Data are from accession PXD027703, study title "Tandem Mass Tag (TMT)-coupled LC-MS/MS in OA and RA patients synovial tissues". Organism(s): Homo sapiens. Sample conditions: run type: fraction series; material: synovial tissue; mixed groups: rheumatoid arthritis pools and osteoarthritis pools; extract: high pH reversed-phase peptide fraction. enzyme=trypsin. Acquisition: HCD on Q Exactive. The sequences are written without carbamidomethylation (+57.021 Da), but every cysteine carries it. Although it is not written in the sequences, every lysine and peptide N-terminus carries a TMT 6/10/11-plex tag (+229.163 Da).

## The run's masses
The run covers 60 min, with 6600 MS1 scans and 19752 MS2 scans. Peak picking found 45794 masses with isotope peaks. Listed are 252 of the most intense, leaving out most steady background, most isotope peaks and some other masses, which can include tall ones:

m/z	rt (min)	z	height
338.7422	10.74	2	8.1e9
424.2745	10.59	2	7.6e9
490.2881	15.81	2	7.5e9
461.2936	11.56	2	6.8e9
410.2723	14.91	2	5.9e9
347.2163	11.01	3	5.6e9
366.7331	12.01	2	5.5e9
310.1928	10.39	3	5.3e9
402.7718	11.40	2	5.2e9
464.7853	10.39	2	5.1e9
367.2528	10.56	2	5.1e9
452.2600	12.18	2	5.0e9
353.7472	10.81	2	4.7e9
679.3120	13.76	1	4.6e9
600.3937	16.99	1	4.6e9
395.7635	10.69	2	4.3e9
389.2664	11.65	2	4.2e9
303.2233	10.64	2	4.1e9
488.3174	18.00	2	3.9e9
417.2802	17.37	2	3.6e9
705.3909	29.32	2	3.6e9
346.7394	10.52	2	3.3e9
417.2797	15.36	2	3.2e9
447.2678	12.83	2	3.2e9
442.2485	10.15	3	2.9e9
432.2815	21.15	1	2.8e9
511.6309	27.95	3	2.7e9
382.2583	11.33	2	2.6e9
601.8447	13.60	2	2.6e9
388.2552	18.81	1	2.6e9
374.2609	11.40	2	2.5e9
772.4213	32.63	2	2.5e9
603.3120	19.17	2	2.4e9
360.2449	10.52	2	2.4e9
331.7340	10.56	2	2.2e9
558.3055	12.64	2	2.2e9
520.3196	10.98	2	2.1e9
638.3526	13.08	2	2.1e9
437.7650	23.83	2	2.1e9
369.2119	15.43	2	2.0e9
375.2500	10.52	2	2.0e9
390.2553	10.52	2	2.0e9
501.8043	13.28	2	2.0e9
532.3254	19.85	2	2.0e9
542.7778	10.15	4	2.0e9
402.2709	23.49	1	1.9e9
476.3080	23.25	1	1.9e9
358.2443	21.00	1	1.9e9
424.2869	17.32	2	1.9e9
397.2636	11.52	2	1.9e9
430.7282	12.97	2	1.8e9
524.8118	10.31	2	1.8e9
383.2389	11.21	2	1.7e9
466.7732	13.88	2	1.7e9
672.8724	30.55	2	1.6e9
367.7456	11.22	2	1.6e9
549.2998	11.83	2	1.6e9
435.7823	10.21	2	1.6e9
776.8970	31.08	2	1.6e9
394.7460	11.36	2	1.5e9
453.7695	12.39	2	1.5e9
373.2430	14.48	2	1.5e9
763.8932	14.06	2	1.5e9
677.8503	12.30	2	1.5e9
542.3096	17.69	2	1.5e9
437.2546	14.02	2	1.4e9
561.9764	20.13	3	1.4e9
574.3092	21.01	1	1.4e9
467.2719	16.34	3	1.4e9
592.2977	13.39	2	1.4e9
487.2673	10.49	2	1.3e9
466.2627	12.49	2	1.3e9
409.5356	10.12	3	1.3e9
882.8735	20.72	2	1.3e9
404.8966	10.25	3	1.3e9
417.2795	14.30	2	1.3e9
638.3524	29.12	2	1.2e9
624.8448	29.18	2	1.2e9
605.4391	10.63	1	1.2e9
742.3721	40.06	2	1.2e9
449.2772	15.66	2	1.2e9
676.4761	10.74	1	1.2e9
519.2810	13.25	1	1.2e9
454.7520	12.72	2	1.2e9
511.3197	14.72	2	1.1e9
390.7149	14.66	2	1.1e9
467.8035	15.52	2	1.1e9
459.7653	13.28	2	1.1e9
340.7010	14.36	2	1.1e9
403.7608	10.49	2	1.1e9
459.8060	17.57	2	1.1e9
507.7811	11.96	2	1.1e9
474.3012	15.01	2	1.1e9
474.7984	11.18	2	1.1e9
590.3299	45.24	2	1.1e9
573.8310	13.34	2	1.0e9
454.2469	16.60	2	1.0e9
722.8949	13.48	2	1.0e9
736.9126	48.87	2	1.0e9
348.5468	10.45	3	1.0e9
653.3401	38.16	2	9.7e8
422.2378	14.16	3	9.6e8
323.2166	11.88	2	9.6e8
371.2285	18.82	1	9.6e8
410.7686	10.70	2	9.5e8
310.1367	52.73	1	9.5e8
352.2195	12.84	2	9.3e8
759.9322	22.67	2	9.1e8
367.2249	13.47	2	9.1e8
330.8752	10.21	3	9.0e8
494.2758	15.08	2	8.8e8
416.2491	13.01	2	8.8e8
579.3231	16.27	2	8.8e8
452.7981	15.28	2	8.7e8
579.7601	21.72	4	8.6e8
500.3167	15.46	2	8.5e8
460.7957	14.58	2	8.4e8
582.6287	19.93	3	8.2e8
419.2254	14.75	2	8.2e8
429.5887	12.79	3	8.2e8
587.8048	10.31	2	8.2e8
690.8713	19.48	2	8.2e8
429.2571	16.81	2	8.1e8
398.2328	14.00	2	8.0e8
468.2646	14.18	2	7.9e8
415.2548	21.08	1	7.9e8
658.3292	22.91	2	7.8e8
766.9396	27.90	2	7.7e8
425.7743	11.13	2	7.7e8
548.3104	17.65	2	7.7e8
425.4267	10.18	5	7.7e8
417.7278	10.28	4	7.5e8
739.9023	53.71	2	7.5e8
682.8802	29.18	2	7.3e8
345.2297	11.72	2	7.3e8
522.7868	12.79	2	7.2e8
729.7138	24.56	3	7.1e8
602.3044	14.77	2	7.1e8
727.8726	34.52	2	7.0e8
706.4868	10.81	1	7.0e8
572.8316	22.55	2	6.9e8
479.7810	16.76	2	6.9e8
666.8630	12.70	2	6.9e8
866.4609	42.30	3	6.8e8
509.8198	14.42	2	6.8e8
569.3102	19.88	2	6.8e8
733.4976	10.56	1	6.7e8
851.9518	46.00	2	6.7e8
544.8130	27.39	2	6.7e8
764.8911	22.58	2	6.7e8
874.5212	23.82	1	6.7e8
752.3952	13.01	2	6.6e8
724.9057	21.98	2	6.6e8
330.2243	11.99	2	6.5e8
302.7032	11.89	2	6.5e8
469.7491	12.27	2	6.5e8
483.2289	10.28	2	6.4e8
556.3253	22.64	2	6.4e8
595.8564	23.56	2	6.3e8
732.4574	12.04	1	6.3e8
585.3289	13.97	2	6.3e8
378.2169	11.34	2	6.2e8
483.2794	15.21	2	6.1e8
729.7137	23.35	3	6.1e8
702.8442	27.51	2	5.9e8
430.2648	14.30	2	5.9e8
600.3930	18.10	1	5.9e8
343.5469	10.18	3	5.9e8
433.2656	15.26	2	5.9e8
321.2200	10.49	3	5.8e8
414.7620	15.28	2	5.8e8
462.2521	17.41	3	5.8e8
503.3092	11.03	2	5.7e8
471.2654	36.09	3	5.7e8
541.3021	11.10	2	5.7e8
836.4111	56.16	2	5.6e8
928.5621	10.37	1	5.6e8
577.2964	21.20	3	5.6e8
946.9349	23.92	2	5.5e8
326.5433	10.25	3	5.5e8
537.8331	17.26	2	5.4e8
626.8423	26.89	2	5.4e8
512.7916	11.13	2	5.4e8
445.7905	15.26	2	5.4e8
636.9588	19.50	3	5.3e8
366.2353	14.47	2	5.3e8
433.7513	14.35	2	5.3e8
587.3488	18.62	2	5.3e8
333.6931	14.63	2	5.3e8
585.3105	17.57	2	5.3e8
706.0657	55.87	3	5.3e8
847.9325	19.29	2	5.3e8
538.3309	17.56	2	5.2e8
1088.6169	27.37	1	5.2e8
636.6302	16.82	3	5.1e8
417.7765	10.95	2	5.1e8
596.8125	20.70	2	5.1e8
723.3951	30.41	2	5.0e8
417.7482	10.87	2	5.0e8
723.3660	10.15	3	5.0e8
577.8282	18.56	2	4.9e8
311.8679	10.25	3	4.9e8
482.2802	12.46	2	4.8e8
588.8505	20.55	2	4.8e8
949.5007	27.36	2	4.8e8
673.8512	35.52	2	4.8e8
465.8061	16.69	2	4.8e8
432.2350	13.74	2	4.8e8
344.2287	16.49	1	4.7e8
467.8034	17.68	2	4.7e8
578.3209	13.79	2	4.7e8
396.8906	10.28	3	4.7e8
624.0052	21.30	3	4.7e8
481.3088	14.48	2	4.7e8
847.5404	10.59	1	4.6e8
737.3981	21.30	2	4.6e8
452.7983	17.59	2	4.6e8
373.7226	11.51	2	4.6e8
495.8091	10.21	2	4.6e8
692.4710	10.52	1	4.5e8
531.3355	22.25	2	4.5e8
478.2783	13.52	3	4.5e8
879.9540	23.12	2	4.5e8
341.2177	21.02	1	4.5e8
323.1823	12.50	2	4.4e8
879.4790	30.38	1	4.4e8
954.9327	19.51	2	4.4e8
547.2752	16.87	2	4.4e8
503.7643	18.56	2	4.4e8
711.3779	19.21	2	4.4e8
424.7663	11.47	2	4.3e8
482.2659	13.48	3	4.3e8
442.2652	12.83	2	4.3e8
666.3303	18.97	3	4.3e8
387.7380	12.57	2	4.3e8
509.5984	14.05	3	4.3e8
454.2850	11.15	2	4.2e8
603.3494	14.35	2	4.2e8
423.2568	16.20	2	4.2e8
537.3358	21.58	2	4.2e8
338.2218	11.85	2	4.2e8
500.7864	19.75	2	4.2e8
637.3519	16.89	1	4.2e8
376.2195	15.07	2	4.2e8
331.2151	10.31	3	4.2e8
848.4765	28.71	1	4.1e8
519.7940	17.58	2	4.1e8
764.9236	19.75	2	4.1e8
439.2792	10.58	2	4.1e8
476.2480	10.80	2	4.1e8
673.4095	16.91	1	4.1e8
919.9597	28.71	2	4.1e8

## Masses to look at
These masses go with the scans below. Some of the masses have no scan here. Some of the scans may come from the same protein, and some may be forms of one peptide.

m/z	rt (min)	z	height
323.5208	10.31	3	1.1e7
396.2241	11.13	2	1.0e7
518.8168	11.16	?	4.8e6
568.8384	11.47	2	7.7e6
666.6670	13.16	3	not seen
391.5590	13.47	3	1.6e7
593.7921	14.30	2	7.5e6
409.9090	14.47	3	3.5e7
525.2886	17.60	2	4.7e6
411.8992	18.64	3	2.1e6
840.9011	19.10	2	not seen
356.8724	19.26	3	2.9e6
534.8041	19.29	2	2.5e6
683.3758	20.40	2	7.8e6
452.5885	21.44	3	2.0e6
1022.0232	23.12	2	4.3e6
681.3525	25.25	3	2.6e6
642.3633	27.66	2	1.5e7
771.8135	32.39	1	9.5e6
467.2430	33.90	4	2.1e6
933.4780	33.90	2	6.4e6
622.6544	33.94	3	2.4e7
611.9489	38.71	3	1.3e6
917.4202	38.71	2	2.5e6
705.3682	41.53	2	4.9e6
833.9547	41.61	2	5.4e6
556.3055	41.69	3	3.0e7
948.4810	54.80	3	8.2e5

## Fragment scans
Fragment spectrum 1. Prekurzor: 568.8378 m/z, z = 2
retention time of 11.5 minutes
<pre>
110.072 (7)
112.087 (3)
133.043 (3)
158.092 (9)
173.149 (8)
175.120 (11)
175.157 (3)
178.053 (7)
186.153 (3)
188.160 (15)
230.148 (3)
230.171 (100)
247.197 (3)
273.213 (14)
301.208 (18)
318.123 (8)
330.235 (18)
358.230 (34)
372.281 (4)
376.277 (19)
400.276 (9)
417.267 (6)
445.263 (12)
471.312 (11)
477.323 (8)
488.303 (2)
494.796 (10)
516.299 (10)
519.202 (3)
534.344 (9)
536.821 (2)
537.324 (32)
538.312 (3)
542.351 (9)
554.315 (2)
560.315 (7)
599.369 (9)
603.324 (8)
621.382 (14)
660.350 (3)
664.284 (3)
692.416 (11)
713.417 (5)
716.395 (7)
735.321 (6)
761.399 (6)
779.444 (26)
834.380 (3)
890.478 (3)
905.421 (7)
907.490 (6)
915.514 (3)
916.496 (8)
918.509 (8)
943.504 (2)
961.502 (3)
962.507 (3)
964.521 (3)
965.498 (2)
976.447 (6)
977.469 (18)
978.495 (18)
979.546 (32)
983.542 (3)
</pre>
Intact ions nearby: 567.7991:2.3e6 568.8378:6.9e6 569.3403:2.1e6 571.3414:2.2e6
ID: QSASGTK
Confidence in the match: secure
Could also be: -
Interpreted peaks: whole tag 230.171; a1 330.235; b1 358.230; y1 376.277; a2 417.267; b2 445.263; y2 477.323; a3 488.303; b3 516.299; y3 534.344; b4 603.324; y4 621.382; b5 660.350; y5 692.416; b6 761.399; y6 779.444
Probable co-eluting peptide: AVAAGNSCR [z=2] - y1 175.120; b2 400.276; b3 471.312; b4 542.351; b5 599.369; y6 664.284; b6 713.417; y7 735.321

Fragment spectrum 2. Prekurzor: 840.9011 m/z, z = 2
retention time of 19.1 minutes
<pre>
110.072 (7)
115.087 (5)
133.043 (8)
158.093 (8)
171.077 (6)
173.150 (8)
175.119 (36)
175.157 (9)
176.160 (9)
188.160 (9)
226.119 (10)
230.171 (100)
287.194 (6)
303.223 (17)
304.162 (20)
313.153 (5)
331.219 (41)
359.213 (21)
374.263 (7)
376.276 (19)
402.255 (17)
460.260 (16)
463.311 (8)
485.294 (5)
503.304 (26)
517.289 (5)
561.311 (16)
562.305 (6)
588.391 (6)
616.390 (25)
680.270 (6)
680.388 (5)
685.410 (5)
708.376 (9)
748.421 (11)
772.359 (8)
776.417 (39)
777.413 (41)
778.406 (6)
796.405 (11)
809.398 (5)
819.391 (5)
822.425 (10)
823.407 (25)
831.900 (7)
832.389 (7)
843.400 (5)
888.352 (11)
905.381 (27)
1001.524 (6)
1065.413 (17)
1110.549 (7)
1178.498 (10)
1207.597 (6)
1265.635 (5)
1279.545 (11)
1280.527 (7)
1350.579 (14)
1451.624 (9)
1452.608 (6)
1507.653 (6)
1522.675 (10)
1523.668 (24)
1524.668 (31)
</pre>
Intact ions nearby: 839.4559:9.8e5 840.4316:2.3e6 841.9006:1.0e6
ID: TATLCPQSCEER
Confidence in the match: secure
Could also be: -
Interpreted peaks: imm(C(cam)) 133.043; y1-NH3 158.093; y1 175.119; whole tag 230.171; a1 303.223; y2 304.162; internal PQS 313.153; b1 331.219; a2 374.263; b2 402.255; b3-H2O 485.294; b3 503.304; a4 588.391; b4 616.390; y5 680.270; a5 748.421; b5 776.417; prec-H2O 2+ 831.900; prec-NH3 2+ 832.389; y7-NH3 888.352; y7 905.381; b7 1001.524; y8 1065.413; y9 1178.498; y10 1279.545; y11 1350.579

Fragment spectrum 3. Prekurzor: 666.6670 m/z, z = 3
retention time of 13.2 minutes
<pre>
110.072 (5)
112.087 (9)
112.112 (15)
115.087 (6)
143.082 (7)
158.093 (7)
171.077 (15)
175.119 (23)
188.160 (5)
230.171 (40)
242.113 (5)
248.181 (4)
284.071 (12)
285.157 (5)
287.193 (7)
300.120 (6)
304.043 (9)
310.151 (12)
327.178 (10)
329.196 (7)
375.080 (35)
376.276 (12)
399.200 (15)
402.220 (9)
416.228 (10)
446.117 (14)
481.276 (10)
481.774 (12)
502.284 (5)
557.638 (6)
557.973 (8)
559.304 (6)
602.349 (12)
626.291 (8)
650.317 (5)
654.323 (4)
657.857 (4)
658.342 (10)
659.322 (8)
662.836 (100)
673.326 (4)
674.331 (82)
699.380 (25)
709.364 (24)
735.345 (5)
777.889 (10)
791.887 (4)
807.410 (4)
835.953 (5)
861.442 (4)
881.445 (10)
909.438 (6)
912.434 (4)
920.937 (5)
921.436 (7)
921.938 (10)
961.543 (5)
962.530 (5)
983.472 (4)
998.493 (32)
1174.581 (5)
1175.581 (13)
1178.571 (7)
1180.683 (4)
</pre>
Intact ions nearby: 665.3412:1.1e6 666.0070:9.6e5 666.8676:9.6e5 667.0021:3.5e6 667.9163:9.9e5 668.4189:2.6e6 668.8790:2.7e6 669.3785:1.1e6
ID: GSQGDP[Oxidation]GRP[Oxidation]GEP[Oxidation]GLP[Oxidation]GAR
Confidence in the match: favoured
Could also be: -
Interpreted peaks: imm(R-NH3) 112.087; internal P[Oxidation]G-CO 143.082; y1-NH3 158.093; internal P[Oxidation]G 171.077; y1 175.119; whole tag 230.171; internal P[Oxidation]GA 242.113; y6-NH3 2+ 285.157; b1 287.193; internal P[Oxidation]GE 300.120; internal P[Oxidation]GR 327.178; y4-NH3 399.200; y4 416.228; b3 502.284; b4 559.304; internal P[Oxidation]GRP[Oxidation]GE 626.291; b11 2+ 650.317; y13-NH3 2+ 654.323; y13 2+ 662.836; b5 674.331; y7 699.380; b13 2+ 735.345; b14 2+ 791.887; b17 2+ 912.434; b8-NH3 983.472; y10 998.493

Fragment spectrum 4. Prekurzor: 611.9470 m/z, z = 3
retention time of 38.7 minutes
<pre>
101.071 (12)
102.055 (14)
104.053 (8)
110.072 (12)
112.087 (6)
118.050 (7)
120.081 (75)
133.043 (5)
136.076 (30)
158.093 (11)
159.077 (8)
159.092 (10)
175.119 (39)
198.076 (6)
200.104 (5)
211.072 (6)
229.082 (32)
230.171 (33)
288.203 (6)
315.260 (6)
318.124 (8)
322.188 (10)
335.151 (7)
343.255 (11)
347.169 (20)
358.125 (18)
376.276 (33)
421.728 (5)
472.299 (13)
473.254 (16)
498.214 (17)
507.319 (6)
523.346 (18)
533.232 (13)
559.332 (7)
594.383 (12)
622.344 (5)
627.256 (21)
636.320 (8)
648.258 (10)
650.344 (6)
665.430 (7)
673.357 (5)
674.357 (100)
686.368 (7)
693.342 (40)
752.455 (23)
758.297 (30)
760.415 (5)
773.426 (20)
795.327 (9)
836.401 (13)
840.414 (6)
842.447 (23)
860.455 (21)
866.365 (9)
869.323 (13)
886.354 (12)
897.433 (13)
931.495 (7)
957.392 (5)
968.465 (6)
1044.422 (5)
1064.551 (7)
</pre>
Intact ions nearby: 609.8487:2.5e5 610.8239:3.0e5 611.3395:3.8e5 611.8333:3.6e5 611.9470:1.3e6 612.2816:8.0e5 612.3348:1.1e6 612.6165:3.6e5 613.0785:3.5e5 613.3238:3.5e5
ID: GGEYGFGAAFDADGDR
Confidence in the match: secure
Could also be: -
Interpreted peaks: imm(E) 102.055; imm(R-NH3) 112.087; imm(F) 120.081; imm(Y) 136.076; y1-NH3 158.093; y1 175.119; internal GAA 200.104; whole tag 230.171; y3 347.169; b3 473.254; y5 533.232; b4 636.320; y6 648.258; b5 693.342; y7 795.327; b6 840.414; y8 866.365; b7 897.433; b8 968.465

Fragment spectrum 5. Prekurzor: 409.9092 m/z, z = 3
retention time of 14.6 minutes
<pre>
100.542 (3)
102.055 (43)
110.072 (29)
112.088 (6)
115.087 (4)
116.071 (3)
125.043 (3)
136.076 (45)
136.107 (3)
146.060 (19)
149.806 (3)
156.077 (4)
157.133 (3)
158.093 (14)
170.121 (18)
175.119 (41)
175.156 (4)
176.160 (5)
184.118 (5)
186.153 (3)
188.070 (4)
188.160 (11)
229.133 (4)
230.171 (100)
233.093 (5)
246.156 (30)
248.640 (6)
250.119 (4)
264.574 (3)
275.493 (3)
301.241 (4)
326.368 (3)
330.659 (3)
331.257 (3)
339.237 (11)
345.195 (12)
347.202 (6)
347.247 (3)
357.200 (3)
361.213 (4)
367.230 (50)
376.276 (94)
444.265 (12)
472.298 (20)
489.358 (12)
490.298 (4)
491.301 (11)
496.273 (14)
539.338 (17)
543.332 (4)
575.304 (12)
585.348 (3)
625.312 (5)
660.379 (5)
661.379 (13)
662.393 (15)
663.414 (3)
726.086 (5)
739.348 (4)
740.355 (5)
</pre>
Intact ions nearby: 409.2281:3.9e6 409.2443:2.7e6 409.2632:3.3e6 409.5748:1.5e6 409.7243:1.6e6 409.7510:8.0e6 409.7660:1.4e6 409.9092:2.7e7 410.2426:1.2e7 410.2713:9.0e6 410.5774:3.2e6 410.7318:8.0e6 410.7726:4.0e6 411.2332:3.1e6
ID: HEGIADK
Confidence in the match: outside chance
Could also be: HEGLADK (outside chance)
Leucine and isoleucine cannot be told apart here.
Interpreted peaks (best match): imm(E) 102.055; imm(H) 110.072; b1 2+ 184.118; whole tag 230.171; y2 2+ 246.156; b2 2+ 248.640; a1 339.237; b1 367.230; y1 376.276; y2 491.301; b2 496.273

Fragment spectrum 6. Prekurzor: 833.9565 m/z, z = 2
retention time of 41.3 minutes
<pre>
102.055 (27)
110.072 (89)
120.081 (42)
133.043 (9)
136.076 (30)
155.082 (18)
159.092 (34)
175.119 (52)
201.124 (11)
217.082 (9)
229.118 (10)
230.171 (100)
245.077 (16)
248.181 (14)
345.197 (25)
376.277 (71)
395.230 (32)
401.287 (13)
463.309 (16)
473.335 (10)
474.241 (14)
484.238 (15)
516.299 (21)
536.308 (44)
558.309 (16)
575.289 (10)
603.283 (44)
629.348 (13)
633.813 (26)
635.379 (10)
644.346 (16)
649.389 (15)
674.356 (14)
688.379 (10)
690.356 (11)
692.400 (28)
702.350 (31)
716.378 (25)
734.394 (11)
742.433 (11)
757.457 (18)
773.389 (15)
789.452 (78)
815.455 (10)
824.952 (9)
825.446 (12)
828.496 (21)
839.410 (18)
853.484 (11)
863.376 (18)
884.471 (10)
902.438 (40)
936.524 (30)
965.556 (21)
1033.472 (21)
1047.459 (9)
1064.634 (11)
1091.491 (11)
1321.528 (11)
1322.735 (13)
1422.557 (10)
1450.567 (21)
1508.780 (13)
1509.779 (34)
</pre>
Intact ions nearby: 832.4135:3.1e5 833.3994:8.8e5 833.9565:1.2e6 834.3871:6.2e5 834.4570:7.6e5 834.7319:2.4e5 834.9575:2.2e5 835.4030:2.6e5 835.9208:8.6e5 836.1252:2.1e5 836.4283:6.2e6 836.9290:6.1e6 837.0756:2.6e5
ID: DEEVHAGLGELLR
Confidence in the match: secure
Could also be: -
Interpreted peaks: imm(E) 102.055; imm(H) 110.072; y1 175.119; whole tag 230.171; b1 345.197; y3 401.287; b2 474.241; b7 2+ 484.238; a3 575.289; b3 603.283; b10 2+ 633.813; a4 674.356; b11 2+ 690.356; b4 702.350; y7 757.457; prec-H2O 2+ 824.952; prec-NH3 2+ 825.446; y8 828.496; b5 839.410; y9 965.556

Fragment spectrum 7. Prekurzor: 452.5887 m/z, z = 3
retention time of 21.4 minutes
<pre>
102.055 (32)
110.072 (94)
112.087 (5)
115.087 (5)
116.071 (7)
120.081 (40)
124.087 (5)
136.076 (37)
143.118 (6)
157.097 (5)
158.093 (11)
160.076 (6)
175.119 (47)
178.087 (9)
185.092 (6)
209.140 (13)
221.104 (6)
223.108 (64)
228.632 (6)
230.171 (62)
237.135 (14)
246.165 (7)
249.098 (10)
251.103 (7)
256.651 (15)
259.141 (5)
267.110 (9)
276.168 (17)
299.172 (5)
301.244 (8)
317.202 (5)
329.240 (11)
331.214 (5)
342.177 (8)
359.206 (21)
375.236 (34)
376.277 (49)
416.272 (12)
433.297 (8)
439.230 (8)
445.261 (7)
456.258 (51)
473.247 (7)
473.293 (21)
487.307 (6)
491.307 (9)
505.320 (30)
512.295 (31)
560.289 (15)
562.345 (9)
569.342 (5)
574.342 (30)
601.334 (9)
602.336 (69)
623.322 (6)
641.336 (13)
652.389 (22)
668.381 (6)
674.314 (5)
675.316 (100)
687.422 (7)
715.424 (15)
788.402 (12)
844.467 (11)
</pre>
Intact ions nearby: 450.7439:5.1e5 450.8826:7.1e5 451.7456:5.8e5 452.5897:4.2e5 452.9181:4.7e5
ID: VSGELEHVTR
Confidence in the match: secure
Could also be: -
Interpreted peaks: imm(E) 102.055; imm(H) 110.072; imm(R-NH3) 112.087; y1-NH3 158.093; y1 175.119; whole tag 230.171; y4 2+ 256.651; y2-NH3 259.141; y2 276.168; a1 301.244; b1 329.240; y3 375.236; b2 416.272; b3 473.293; y4 512.295; a4 574.342; b4 602.336; y5-H2O 623.322; y5 641.336; a5 687.422; b5 715.424; b6 844.467

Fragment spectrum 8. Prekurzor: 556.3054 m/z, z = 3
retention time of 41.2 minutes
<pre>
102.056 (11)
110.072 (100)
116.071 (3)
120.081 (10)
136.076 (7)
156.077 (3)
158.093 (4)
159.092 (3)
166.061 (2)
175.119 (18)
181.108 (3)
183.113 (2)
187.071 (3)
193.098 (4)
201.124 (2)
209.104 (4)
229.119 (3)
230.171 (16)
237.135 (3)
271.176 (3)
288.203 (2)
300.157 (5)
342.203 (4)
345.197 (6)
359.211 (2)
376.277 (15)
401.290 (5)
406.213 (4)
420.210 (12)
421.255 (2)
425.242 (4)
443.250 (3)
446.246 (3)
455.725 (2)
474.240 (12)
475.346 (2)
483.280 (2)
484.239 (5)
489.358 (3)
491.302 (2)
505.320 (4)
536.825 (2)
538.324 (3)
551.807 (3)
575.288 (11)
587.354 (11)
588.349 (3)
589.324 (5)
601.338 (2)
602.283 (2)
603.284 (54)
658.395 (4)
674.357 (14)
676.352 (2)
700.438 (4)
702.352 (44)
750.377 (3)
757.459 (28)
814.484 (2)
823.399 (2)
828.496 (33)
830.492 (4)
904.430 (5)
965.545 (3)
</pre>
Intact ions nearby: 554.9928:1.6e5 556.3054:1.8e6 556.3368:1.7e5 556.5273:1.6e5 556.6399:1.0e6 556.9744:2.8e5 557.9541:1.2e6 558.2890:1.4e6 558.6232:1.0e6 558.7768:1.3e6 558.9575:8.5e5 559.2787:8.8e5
The same neutral mass as scan 6, in a different charge state and at about the same time. Recurring here: that scan's b2, b3, b4, b7 2+, y1, y3, y7 and y8.
ID: DEEVHAGLGELLR
Confidence in the match: secure
Could also be: -
Interpreted peaks: imm(E) 102.056; imm(H) 110.072; y1-NH3 158.093; y1 175.119; internal HA-CO 181.108; internal GE 187.071; internal EV-CO 201.124; internal HA 209.104; internal EV 229.119; whole tag 230.171; internal VH 237.135; y2-NH3 271.176; y2 288.203; internal LGE 300.157; b1 345.197; y3 401.290; b5 2+ 420.210; a2 446.246; b6 2+ 455.725; b2 474.240; y9 2+ 483.280; b7 2+ 484.239; a3 575.288; y5 587.354; b3 603.284; a4 674.357; y6 700.438; b4 702.352; y7 757.459; y8 828.496

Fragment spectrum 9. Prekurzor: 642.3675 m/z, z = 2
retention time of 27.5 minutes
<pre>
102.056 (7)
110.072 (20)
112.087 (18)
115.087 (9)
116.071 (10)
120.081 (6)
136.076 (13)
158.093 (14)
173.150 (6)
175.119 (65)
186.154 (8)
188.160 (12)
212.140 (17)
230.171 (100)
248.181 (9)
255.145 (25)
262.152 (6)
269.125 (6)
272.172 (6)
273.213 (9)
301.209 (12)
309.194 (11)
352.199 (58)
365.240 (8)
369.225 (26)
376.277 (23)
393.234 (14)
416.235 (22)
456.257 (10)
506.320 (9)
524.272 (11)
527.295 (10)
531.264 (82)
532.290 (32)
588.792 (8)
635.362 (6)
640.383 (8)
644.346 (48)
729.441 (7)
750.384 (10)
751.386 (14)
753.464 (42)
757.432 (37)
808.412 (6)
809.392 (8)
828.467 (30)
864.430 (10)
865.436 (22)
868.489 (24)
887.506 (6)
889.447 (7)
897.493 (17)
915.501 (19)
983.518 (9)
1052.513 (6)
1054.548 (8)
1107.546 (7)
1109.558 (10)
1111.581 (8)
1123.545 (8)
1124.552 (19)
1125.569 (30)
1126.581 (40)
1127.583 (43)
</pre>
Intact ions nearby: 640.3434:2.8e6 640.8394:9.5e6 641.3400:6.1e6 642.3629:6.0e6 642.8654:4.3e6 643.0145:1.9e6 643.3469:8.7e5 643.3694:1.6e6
ID: ADDILASPPR
Confidence in the match: probable
Could also be: -
Interpreted peaks: imm(R-NH3) 112.087; y1-NH3 158.093; y1 175.119; whole tag 230.171; y2-NH3 255.145; y2 272.172; a1 273.213; b1 301.209; y3-NH3 352.199; y3 369.225; b2 416.235; y4 456.257; y5 527.295; b3 531.264; y6 640.383; b4 644.346; a5 729.441; y7 753.464; b5 757.432; b6 828.467; y8 868.489; a7 887.506; b7-H2O 897.493; b7 915.501; y9 983.518

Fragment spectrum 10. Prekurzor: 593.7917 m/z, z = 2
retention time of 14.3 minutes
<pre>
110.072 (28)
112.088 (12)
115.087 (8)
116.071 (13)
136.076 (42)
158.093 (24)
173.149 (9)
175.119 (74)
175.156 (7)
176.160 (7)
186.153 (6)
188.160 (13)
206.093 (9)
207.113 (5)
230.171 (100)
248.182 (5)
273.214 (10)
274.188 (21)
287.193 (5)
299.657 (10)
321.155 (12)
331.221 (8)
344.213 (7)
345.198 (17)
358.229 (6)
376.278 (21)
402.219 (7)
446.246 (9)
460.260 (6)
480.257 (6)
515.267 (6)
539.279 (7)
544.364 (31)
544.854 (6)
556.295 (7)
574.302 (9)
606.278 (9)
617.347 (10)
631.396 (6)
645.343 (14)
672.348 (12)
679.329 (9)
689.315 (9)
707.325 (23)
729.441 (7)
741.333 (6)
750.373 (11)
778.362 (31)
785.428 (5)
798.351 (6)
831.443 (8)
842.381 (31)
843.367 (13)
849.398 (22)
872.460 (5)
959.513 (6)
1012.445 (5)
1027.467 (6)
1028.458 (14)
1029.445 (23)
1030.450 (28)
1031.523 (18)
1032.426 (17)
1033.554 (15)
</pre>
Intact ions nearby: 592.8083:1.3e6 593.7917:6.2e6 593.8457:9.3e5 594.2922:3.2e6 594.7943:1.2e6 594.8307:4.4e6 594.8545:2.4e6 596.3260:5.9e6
ID: DTCTAAYR
Confidence in the match: secure
Could also be: -
Interpreted peaks: imm(R-NH3) 112.088; imm(Y) 136.076; y1-NH3 158.093; y1 175.119; whole tag 230.171; y2-NH3 321.155; b1 345.198; b2 446.246; y4 480.257; b3 606.278; a4 679.329; b4-H2O 689.315; b4 707.325; y6 741.333; b5 778.362; y7 842.381; b6 849.398

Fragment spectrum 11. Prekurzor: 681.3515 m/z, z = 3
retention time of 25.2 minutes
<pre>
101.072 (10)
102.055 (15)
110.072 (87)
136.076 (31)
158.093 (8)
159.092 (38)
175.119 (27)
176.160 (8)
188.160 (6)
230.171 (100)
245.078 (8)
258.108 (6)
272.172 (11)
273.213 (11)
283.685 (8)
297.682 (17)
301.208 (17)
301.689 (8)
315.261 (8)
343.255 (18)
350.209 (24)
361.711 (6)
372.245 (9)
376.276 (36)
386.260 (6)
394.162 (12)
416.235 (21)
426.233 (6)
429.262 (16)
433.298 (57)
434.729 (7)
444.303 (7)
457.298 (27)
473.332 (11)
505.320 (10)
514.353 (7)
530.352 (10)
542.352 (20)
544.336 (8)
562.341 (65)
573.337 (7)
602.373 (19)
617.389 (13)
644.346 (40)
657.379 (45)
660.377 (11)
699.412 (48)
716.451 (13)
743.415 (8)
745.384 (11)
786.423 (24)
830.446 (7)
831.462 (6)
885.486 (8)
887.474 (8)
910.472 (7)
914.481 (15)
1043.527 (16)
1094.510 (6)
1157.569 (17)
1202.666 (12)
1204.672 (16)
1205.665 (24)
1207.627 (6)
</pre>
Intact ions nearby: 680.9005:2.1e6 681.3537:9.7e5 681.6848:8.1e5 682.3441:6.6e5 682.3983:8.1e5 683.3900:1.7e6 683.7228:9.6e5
ID: AAGIDEQENWHEGK
Confidence in the match: secure
Could also be: -
Interpreted peaks: imm(Q) 101.072; imm(E) 102.055; imm(H) 110.072; imm(W) 159.092; whole tag 230.171; internal DE 245.078; internal EQ 258.108; a1 273.213; b1 301.208; y4 2+ 350.209; b2 372.245; y1 376.276; b3 429.262; y2 433.298; y5-NH3 2+ 434.729; a4 514.353; b4 542.352; y3-H2O 544.336; y3 562.341; b5 657.379; b6 786.423; y5 885.486; b7 914.481; b8 1043.527; b9 1157.569

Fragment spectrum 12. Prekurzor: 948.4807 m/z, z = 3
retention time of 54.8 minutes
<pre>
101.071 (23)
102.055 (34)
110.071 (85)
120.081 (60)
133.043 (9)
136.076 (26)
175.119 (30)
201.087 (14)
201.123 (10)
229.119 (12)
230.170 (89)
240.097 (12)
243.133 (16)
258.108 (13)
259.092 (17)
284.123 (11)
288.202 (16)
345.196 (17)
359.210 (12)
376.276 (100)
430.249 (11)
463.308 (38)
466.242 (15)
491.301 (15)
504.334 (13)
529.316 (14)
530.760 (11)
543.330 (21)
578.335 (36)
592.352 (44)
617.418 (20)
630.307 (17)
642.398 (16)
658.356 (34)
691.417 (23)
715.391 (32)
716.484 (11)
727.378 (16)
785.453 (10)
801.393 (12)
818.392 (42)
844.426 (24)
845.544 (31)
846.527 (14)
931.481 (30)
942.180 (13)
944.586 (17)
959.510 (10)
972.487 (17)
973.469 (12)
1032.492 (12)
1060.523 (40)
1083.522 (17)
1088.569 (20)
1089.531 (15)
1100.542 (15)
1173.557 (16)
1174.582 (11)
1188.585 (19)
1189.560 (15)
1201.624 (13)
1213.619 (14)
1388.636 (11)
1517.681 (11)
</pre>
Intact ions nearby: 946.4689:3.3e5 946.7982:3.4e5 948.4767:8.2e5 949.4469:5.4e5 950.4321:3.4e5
ID: DALECLEQAEEIIQQEHSDK
Confidence in the match: secure
Could also be: -
Interpreted peaks: imm(Q) 101.071; imm(E) 102.055; imm(H) 110.071; imm(C(cam)) 133.043; whole tag 230.170; b1 345.196; y1 376.276; y2 491.301; b3 529.316; y3 578.335; b4 658.356; y4 715.391; b5 818.392; y5 844.426; b6 931.481; y6 972.487; b7 1060.523; y7-NH3 1083.522; y7 1100.542; b8 1188.585; y8 1213.619; b10 1388.636; b11 1517.681

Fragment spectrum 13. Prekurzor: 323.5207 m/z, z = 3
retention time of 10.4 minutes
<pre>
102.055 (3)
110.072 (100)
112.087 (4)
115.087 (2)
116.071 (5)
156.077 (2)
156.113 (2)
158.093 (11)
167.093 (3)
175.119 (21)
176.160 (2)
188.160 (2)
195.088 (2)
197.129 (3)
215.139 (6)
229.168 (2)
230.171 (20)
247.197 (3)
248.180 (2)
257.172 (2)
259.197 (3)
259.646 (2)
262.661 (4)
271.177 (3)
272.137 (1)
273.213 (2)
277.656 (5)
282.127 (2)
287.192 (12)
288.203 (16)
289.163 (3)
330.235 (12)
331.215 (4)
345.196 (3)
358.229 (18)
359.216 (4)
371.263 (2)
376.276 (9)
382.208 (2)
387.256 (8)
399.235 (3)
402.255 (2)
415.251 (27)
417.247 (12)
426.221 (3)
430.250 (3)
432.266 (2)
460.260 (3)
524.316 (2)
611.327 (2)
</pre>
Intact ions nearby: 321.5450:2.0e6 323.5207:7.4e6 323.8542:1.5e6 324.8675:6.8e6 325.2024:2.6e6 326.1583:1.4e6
ID: GAGHEIR
Confidence in the match: secure
Could also be: -
Interpreted peaks: imm(E) 102.055; imm(H) 110.072; imm(R-NH3) 112.087; y1-NH3 158.093; internal GH-CO 167.093; y1 175.119; internal GH 195.088; whole tag 230.171; a1 259.197; y2-NH3 271.177; y4 2+ 277.656; b1 287.192; y2 288.203; a2 330.235; b2 358.229; a3 387.256; y3-H2O 399.235; b3 415.251; y3 417.247; y5 611.327

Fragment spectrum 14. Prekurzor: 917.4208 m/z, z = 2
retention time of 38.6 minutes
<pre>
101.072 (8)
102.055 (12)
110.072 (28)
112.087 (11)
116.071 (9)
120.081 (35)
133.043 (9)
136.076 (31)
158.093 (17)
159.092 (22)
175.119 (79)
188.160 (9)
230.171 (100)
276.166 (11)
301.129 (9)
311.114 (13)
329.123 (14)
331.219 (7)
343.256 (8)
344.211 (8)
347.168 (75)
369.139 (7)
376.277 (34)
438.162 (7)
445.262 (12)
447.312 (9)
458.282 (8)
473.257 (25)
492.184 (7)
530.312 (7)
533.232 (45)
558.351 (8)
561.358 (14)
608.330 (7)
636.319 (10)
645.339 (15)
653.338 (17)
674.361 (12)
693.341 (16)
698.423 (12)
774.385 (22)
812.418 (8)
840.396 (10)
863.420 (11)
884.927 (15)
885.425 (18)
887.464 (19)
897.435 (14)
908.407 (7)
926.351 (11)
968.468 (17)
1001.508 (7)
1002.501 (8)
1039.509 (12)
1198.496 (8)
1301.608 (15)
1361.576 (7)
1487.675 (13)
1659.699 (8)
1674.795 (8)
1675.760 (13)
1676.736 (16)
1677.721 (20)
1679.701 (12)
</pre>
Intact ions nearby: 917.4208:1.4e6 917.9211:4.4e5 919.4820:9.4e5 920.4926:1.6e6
Same neutral mass as scan 4, in a different charge state and at about the same time. Recurring here: that scan's b3, b4, b5, b7, b8, y1, y3 and y5.
ID: GGEYGFGAAFDADGDR
Confidence in the match: secure
Could also be: -
Interpreted peaks: imm(E) 102.055; imm(R-NH3) 112.087; imm(F) 120.081; imm(Y) 136.076; y1-NH3 158.093; y1 175.119; whole tag 230.171; b2 344.211; y3 347.168; a3 445.262; b3 473.257; y5 533.232; b4 636.319; b5 693.341; b7 897.435; prec-H2O 2+ 908.407; b8 968.468; b9 1039.509; y12 1198.496; b11 1301.608; y13 1361.576; b13 1487.675; b15 1659.699

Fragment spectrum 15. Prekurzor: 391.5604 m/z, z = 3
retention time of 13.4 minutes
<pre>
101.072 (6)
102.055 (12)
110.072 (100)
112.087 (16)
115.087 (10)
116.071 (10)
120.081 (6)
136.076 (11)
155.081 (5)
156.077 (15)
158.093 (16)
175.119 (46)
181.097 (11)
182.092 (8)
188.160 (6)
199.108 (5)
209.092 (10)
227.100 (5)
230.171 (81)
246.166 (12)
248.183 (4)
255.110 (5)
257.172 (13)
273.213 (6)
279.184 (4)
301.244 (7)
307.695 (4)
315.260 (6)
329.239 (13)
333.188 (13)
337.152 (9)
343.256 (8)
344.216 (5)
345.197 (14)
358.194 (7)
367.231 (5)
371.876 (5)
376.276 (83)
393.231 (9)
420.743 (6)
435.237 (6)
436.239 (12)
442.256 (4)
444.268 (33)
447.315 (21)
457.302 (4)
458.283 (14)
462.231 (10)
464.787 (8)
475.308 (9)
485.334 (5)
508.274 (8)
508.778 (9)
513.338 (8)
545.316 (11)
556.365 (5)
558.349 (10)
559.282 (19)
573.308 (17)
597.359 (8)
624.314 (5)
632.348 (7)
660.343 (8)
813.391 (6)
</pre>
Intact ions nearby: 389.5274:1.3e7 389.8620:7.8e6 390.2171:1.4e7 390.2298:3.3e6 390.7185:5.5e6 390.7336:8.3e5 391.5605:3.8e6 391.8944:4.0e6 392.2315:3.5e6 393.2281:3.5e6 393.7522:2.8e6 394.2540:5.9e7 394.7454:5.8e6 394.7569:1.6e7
ID: IDRPEASR
Confidence in the match: secure
Could also be: -
Interpreted peaks: imm(E) 102.055; imm(R-NH3) 112.087; y1-NH3 158.093; y1 175.119; whole tag 230.171; b3 2+ 307.695; a1 315.260; y3 333.188; b1 343.256; y6 2+ 358.194; b5 2+ 420.743; b2 458.283; y4 462.231; y5 559.282; b3-NH3 597.359; y7-NH3 813.391

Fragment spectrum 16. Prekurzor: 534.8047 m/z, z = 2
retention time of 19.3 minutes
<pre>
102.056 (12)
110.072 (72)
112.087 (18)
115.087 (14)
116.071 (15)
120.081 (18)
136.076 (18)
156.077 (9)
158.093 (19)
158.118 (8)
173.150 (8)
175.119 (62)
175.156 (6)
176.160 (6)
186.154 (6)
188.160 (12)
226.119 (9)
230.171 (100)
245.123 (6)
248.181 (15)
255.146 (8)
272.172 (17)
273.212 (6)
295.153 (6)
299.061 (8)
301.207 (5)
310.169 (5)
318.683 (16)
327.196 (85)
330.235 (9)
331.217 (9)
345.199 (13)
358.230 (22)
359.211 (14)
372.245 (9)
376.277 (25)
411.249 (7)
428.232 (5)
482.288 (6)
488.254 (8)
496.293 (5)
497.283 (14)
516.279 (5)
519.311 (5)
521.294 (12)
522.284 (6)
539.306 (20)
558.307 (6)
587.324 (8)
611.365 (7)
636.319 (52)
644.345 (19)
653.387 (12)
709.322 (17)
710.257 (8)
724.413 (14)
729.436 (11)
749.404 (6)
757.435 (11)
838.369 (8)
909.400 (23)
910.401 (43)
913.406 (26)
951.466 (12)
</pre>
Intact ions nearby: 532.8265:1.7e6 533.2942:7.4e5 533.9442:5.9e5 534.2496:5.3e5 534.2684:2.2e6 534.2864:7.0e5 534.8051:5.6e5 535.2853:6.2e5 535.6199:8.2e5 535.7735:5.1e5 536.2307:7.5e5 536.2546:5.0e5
ID: DLEGLHR
Confidence in the match: probable
Could also be: -
Interpreted peaks: imm(E) 102.056; imm(H) 110.072; imm(R-NH3) 112.087; y1-NH3 158.093; y1 175.119; whole tag 230.171; y2-NH3 295.153; b1 345.199; y4 482.288; b3 587.324; b4 644.345; y6 724.413; a5 729.436; b5 757.435

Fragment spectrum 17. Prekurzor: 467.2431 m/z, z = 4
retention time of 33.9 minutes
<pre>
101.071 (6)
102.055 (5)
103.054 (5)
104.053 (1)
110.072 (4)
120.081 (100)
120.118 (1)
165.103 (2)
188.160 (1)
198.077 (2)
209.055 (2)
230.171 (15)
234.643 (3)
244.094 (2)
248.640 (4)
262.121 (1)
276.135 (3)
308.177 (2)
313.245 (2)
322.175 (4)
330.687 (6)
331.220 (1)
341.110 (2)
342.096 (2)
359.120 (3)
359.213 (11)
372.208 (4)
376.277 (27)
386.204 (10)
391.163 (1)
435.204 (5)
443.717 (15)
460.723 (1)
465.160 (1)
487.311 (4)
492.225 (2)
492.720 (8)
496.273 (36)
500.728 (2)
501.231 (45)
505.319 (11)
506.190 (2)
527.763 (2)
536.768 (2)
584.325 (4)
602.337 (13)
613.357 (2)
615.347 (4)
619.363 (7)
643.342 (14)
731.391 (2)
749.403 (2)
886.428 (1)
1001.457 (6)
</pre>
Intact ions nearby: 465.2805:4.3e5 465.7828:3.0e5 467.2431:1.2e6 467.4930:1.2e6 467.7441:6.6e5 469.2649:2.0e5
ID: EHFQDDVFNEK
Confidence in the match: secure
Could also be: -
Interpreted peaks: imm(Q) 101.071; imm(E) 102.055; imm(H) 110.072; imm(F) 120.081; whole tag 230.171; internal QD 244.094; b2 2+ 248.640; internal FN 262.121; internal FQ 276.135; b3 2+ 322.175; a1 331.220; internal QDD 359.120; b1 359.213; y1 376.277; b4 2+ 386.204; internal FQD 391.163; b5-NH3 2+ 435.204; b5 2+ 443.717; y2-H2O 487.311; b6-H2O 2+ 492.225; b6-NH3 2+ 492.720; b2 496.273; b6 2+ 501.231; y2 505.319; internal FQDD 506.190; y3-NH3 602.337; a3 615.347; y3 619.363; b3 643.342; y4-NH3 749.403; b5 886.428; b6 1001.457

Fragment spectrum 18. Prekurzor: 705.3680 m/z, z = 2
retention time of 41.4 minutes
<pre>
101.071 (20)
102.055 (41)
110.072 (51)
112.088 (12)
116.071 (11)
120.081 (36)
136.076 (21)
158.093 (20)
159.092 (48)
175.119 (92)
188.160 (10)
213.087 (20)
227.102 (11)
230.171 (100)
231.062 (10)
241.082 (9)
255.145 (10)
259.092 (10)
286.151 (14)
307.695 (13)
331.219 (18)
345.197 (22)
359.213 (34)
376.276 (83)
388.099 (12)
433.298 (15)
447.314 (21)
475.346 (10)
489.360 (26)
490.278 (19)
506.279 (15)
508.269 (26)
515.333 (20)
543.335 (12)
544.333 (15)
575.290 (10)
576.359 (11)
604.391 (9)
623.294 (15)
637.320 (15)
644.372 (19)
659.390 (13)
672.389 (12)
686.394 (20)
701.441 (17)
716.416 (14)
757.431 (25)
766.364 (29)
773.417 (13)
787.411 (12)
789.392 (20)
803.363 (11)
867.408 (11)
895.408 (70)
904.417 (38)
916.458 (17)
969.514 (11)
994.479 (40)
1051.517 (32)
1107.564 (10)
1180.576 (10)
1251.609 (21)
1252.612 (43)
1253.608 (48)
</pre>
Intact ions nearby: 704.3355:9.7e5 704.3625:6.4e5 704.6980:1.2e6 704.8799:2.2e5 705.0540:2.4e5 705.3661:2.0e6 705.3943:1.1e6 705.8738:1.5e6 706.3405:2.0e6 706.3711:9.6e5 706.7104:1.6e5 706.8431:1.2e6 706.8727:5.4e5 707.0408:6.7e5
ID: EFMEEVIQR
Confidence in the match: secure
Could also be: -
Interpreted peaks: imm(Q) 101.071; imm(E) 102.055; imm(R-NH3) 112.088; imm(F) 120.081; y1-NH3 158.093; y1 175.119; whole tag 230.171; y2-NH3 286.151; a1 331.219; b1 359.213; b2 506.279; y4 515.333; b3 637.320; y5 644.372; b4 766.364; y6 773.417; a5 867.408; b5 895.408; b6 994.479; y8 1051.517; b7 1107.564
Probable co-eluting peptide: DETVDDFWR [z=2] - y3 508.269; b3 575.290; y4 623.294; b6 904.417

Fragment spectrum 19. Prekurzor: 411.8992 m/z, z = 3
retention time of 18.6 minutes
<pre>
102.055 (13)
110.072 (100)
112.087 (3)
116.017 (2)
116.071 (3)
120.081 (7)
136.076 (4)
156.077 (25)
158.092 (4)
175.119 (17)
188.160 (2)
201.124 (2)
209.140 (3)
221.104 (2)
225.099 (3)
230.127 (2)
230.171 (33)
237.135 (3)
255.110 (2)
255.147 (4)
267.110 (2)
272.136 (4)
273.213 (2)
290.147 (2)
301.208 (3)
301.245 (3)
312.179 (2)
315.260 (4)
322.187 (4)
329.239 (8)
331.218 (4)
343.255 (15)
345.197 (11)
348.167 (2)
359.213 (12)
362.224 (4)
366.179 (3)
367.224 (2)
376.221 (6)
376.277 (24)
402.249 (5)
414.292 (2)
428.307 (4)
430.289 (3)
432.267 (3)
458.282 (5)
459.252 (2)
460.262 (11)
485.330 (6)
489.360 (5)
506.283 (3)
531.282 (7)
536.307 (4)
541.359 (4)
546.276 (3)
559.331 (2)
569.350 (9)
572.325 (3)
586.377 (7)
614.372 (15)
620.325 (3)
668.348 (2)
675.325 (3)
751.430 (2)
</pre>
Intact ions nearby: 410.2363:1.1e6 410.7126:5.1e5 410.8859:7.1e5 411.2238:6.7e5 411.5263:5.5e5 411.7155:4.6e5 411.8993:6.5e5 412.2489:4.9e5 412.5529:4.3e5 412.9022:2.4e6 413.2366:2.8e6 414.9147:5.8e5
ID: VVGEHVEVH
Confidence in the match: secure
Could also be: -
Interpreted peaks: imm(E) 102.055; imm(H) 110.072; y1 156.077; whole tag 230.171; y2-H2O 237.135; y2 255.147; a1 301.245; b1 329.239; y3-H2O 366.179; b5 2+ 376.221; b2 428.307; b3 485.330; a4 586.377; b4 614.372; b5 751.430

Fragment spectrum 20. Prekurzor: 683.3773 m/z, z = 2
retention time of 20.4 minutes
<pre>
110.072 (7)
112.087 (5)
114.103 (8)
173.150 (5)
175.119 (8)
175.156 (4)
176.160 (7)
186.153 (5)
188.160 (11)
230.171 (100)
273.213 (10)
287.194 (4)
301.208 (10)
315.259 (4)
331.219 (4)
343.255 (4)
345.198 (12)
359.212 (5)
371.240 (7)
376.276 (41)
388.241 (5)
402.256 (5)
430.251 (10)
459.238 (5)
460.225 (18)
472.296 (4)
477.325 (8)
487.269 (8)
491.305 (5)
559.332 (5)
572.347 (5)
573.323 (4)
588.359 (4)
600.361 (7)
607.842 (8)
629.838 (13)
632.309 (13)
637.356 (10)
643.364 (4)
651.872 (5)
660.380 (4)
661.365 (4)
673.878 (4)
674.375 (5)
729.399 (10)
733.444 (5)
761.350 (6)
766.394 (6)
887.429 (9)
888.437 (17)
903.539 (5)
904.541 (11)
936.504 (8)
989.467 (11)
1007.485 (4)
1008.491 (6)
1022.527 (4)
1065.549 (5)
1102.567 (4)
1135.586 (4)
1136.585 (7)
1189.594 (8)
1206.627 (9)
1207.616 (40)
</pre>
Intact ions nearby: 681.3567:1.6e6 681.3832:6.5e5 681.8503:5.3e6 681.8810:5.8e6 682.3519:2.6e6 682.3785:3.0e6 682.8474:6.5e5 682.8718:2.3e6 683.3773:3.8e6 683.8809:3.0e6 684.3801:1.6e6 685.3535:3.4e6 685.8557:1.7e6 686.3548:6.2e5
ID: AEGLECTK
Confidence in the match: secure
Could also be: -
Interpreted peaks: whole tag 230.171; a1 273.213; b1 301.208; y1 376.276; a2 402.256; b2 430.251; y2 477.325; b3 487.269; b4 600.361; y3 637.356; prec-H2O 2+ 674.375; b5 729.399; y4 766.394; y6 936.504; y7 1065.549

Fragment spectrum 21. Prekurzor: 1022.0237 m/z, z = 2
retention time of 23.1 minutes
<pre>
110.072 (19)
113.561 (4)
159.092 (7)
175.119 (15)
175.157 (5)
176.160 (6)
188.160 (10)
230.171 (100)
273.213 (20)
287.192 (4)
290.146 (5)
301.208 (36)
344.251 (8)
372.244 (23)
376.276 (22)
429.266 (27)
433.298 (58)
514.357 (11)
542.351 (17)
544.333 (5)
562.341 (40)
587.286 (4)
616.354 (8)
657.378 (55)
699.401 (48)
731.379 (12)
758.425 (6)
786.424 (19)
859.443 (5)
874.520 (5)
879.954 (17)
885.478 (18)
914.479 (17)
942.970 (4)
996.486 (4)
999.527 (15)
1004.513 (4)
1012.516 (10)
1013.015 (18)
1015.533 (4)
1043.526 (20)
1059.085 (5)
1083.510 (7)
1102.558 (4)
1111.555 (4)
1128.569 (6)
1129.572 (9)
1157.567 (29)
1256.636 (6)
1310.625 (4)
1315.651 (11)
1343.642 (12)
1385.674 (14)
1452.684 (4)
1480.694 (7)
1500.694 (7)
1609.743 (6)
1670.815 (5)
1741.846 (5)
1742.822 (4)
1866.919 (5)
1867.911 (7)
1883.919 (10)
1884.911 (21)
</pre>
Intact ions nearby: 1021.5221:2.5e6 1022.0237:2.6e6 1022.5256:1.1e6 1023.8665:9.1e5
ID: AAGIDEQENWHEGK selected as M+1
Confidence in the match: secure
Could also be: -
Interpreted peaks: imm(H) 110.072; imm(W) 159.092; whole tag 230.171; a1 273.213; b1 301.208; a2 344.251; b2 372.244; y1 376.276; b3 429.266; y2 433.298; a4 514.357; b4 542.351; y3-H2O 544.333; y3 562.341; b5 657.378; y4 699.401; a6 758.425; b6 786.424; y5 885.478; b7 914.479; y6 999.527; prec-H2O 2+ 1012.516; prec-NH3 2+ 1013.015; a8 1015.533; b8 1043.526; y7-NH3 1111.555; y7 1128.569; a9 1129.572; b9 1157.567; y8 1256.636; a10 1315.651; b10 1343.642; y9 1385.674; b11 1480.694; y10 1500.694; b12 1609.743; y12 1670.815; y13 1741.846

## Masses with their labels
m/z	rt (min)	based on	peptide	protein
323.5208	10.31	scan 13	GAGHEIR	CYRIB
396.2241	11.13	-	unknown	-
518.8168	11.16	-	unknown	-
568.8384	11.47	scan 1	QSASGTK	PFKL (or a close relative)
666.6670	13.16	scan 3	GSQGDP[Oxidation]GRP[Oxidation]GEP[Oxidation]GLP[Oxidation]GAR (uncertain)	COL5A2, if the peptide is right
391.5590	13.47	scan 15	IDRPEASR	VWF
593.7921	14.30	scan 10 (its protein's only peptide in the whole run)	DTCTAAYR	EXOC4 (rests on one peptide)
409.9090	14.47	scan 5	HEGIADK (only a guess)	ATG2A (or a close relative), if the peptide is right
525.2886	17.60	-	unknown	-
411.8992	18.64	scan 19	VVGEHVEVH	HSPB6
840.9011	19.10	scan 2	TATLCPQSCEER	VWF
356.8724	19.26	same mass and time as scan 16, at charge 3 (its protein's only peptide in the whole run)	DLEGLHR	STIM1 (rests on one peptide)
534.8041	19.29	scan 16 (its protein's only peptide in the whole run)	DLEGLHR	STIM1 (rests on one peptide)
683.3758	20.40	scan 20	AEGLECTK	VWF
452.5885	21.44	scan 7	VSGELEHVTR	PFKL
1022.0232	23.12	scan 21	AAGIDEQENWHEGK selected as M+1	LAP3
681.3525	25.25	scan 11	AAGIDEQENWHEGK	LAP3
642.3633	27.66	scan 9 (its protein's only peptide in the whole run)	ADDILASPPR	COL18A1 (rests on one peptide)
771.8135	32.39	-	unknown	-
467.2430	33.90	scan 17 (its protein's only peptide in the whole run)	EHFQDDVFNEK	NAMPT (rests on one peptide)
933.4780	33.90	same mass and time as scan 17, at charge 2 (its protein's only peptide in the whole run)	EHFQDDVFNEK	NAMPT (rests on one peptide)
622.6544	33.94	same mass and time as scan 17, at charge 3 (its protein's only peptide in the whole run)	EHFQDDVFNEK	NAMPT (rests on one peptide)
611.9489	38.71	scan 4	GGEYGFGAAFDADGDR	PGM5
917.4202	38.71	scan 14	GGEYGFGAAFDADGDR	PGM5
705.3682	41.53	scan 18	EFMEEVIQR	VWF
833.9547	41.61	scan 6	DEEVHAGLGELLR	SERPINH1
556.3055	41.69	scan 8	DEEVHAGLGELLR	SERPINH1
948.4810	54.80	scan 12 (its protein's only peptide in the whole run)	DALECLEQAEEIIQQEHSDK	IFIT5 (rests on one peptide)

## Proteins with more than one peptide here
- Scans 1 and 7: 2 peptides of ATP-dependent 6-phosphofructokinase, liver type (PFKL, P17858). These scans cover residues 557-563 and 762-771 of its 780 residues. 1 of the peptides could also come from a close relative.
- Scans 2, 15, 18 and 20: 4 peptides of von Willebrand factor (VWF, P04275). These scans cover residues 783-790, 1122-1133, 1372-1379 and 1519-1527 of its 2813 residues.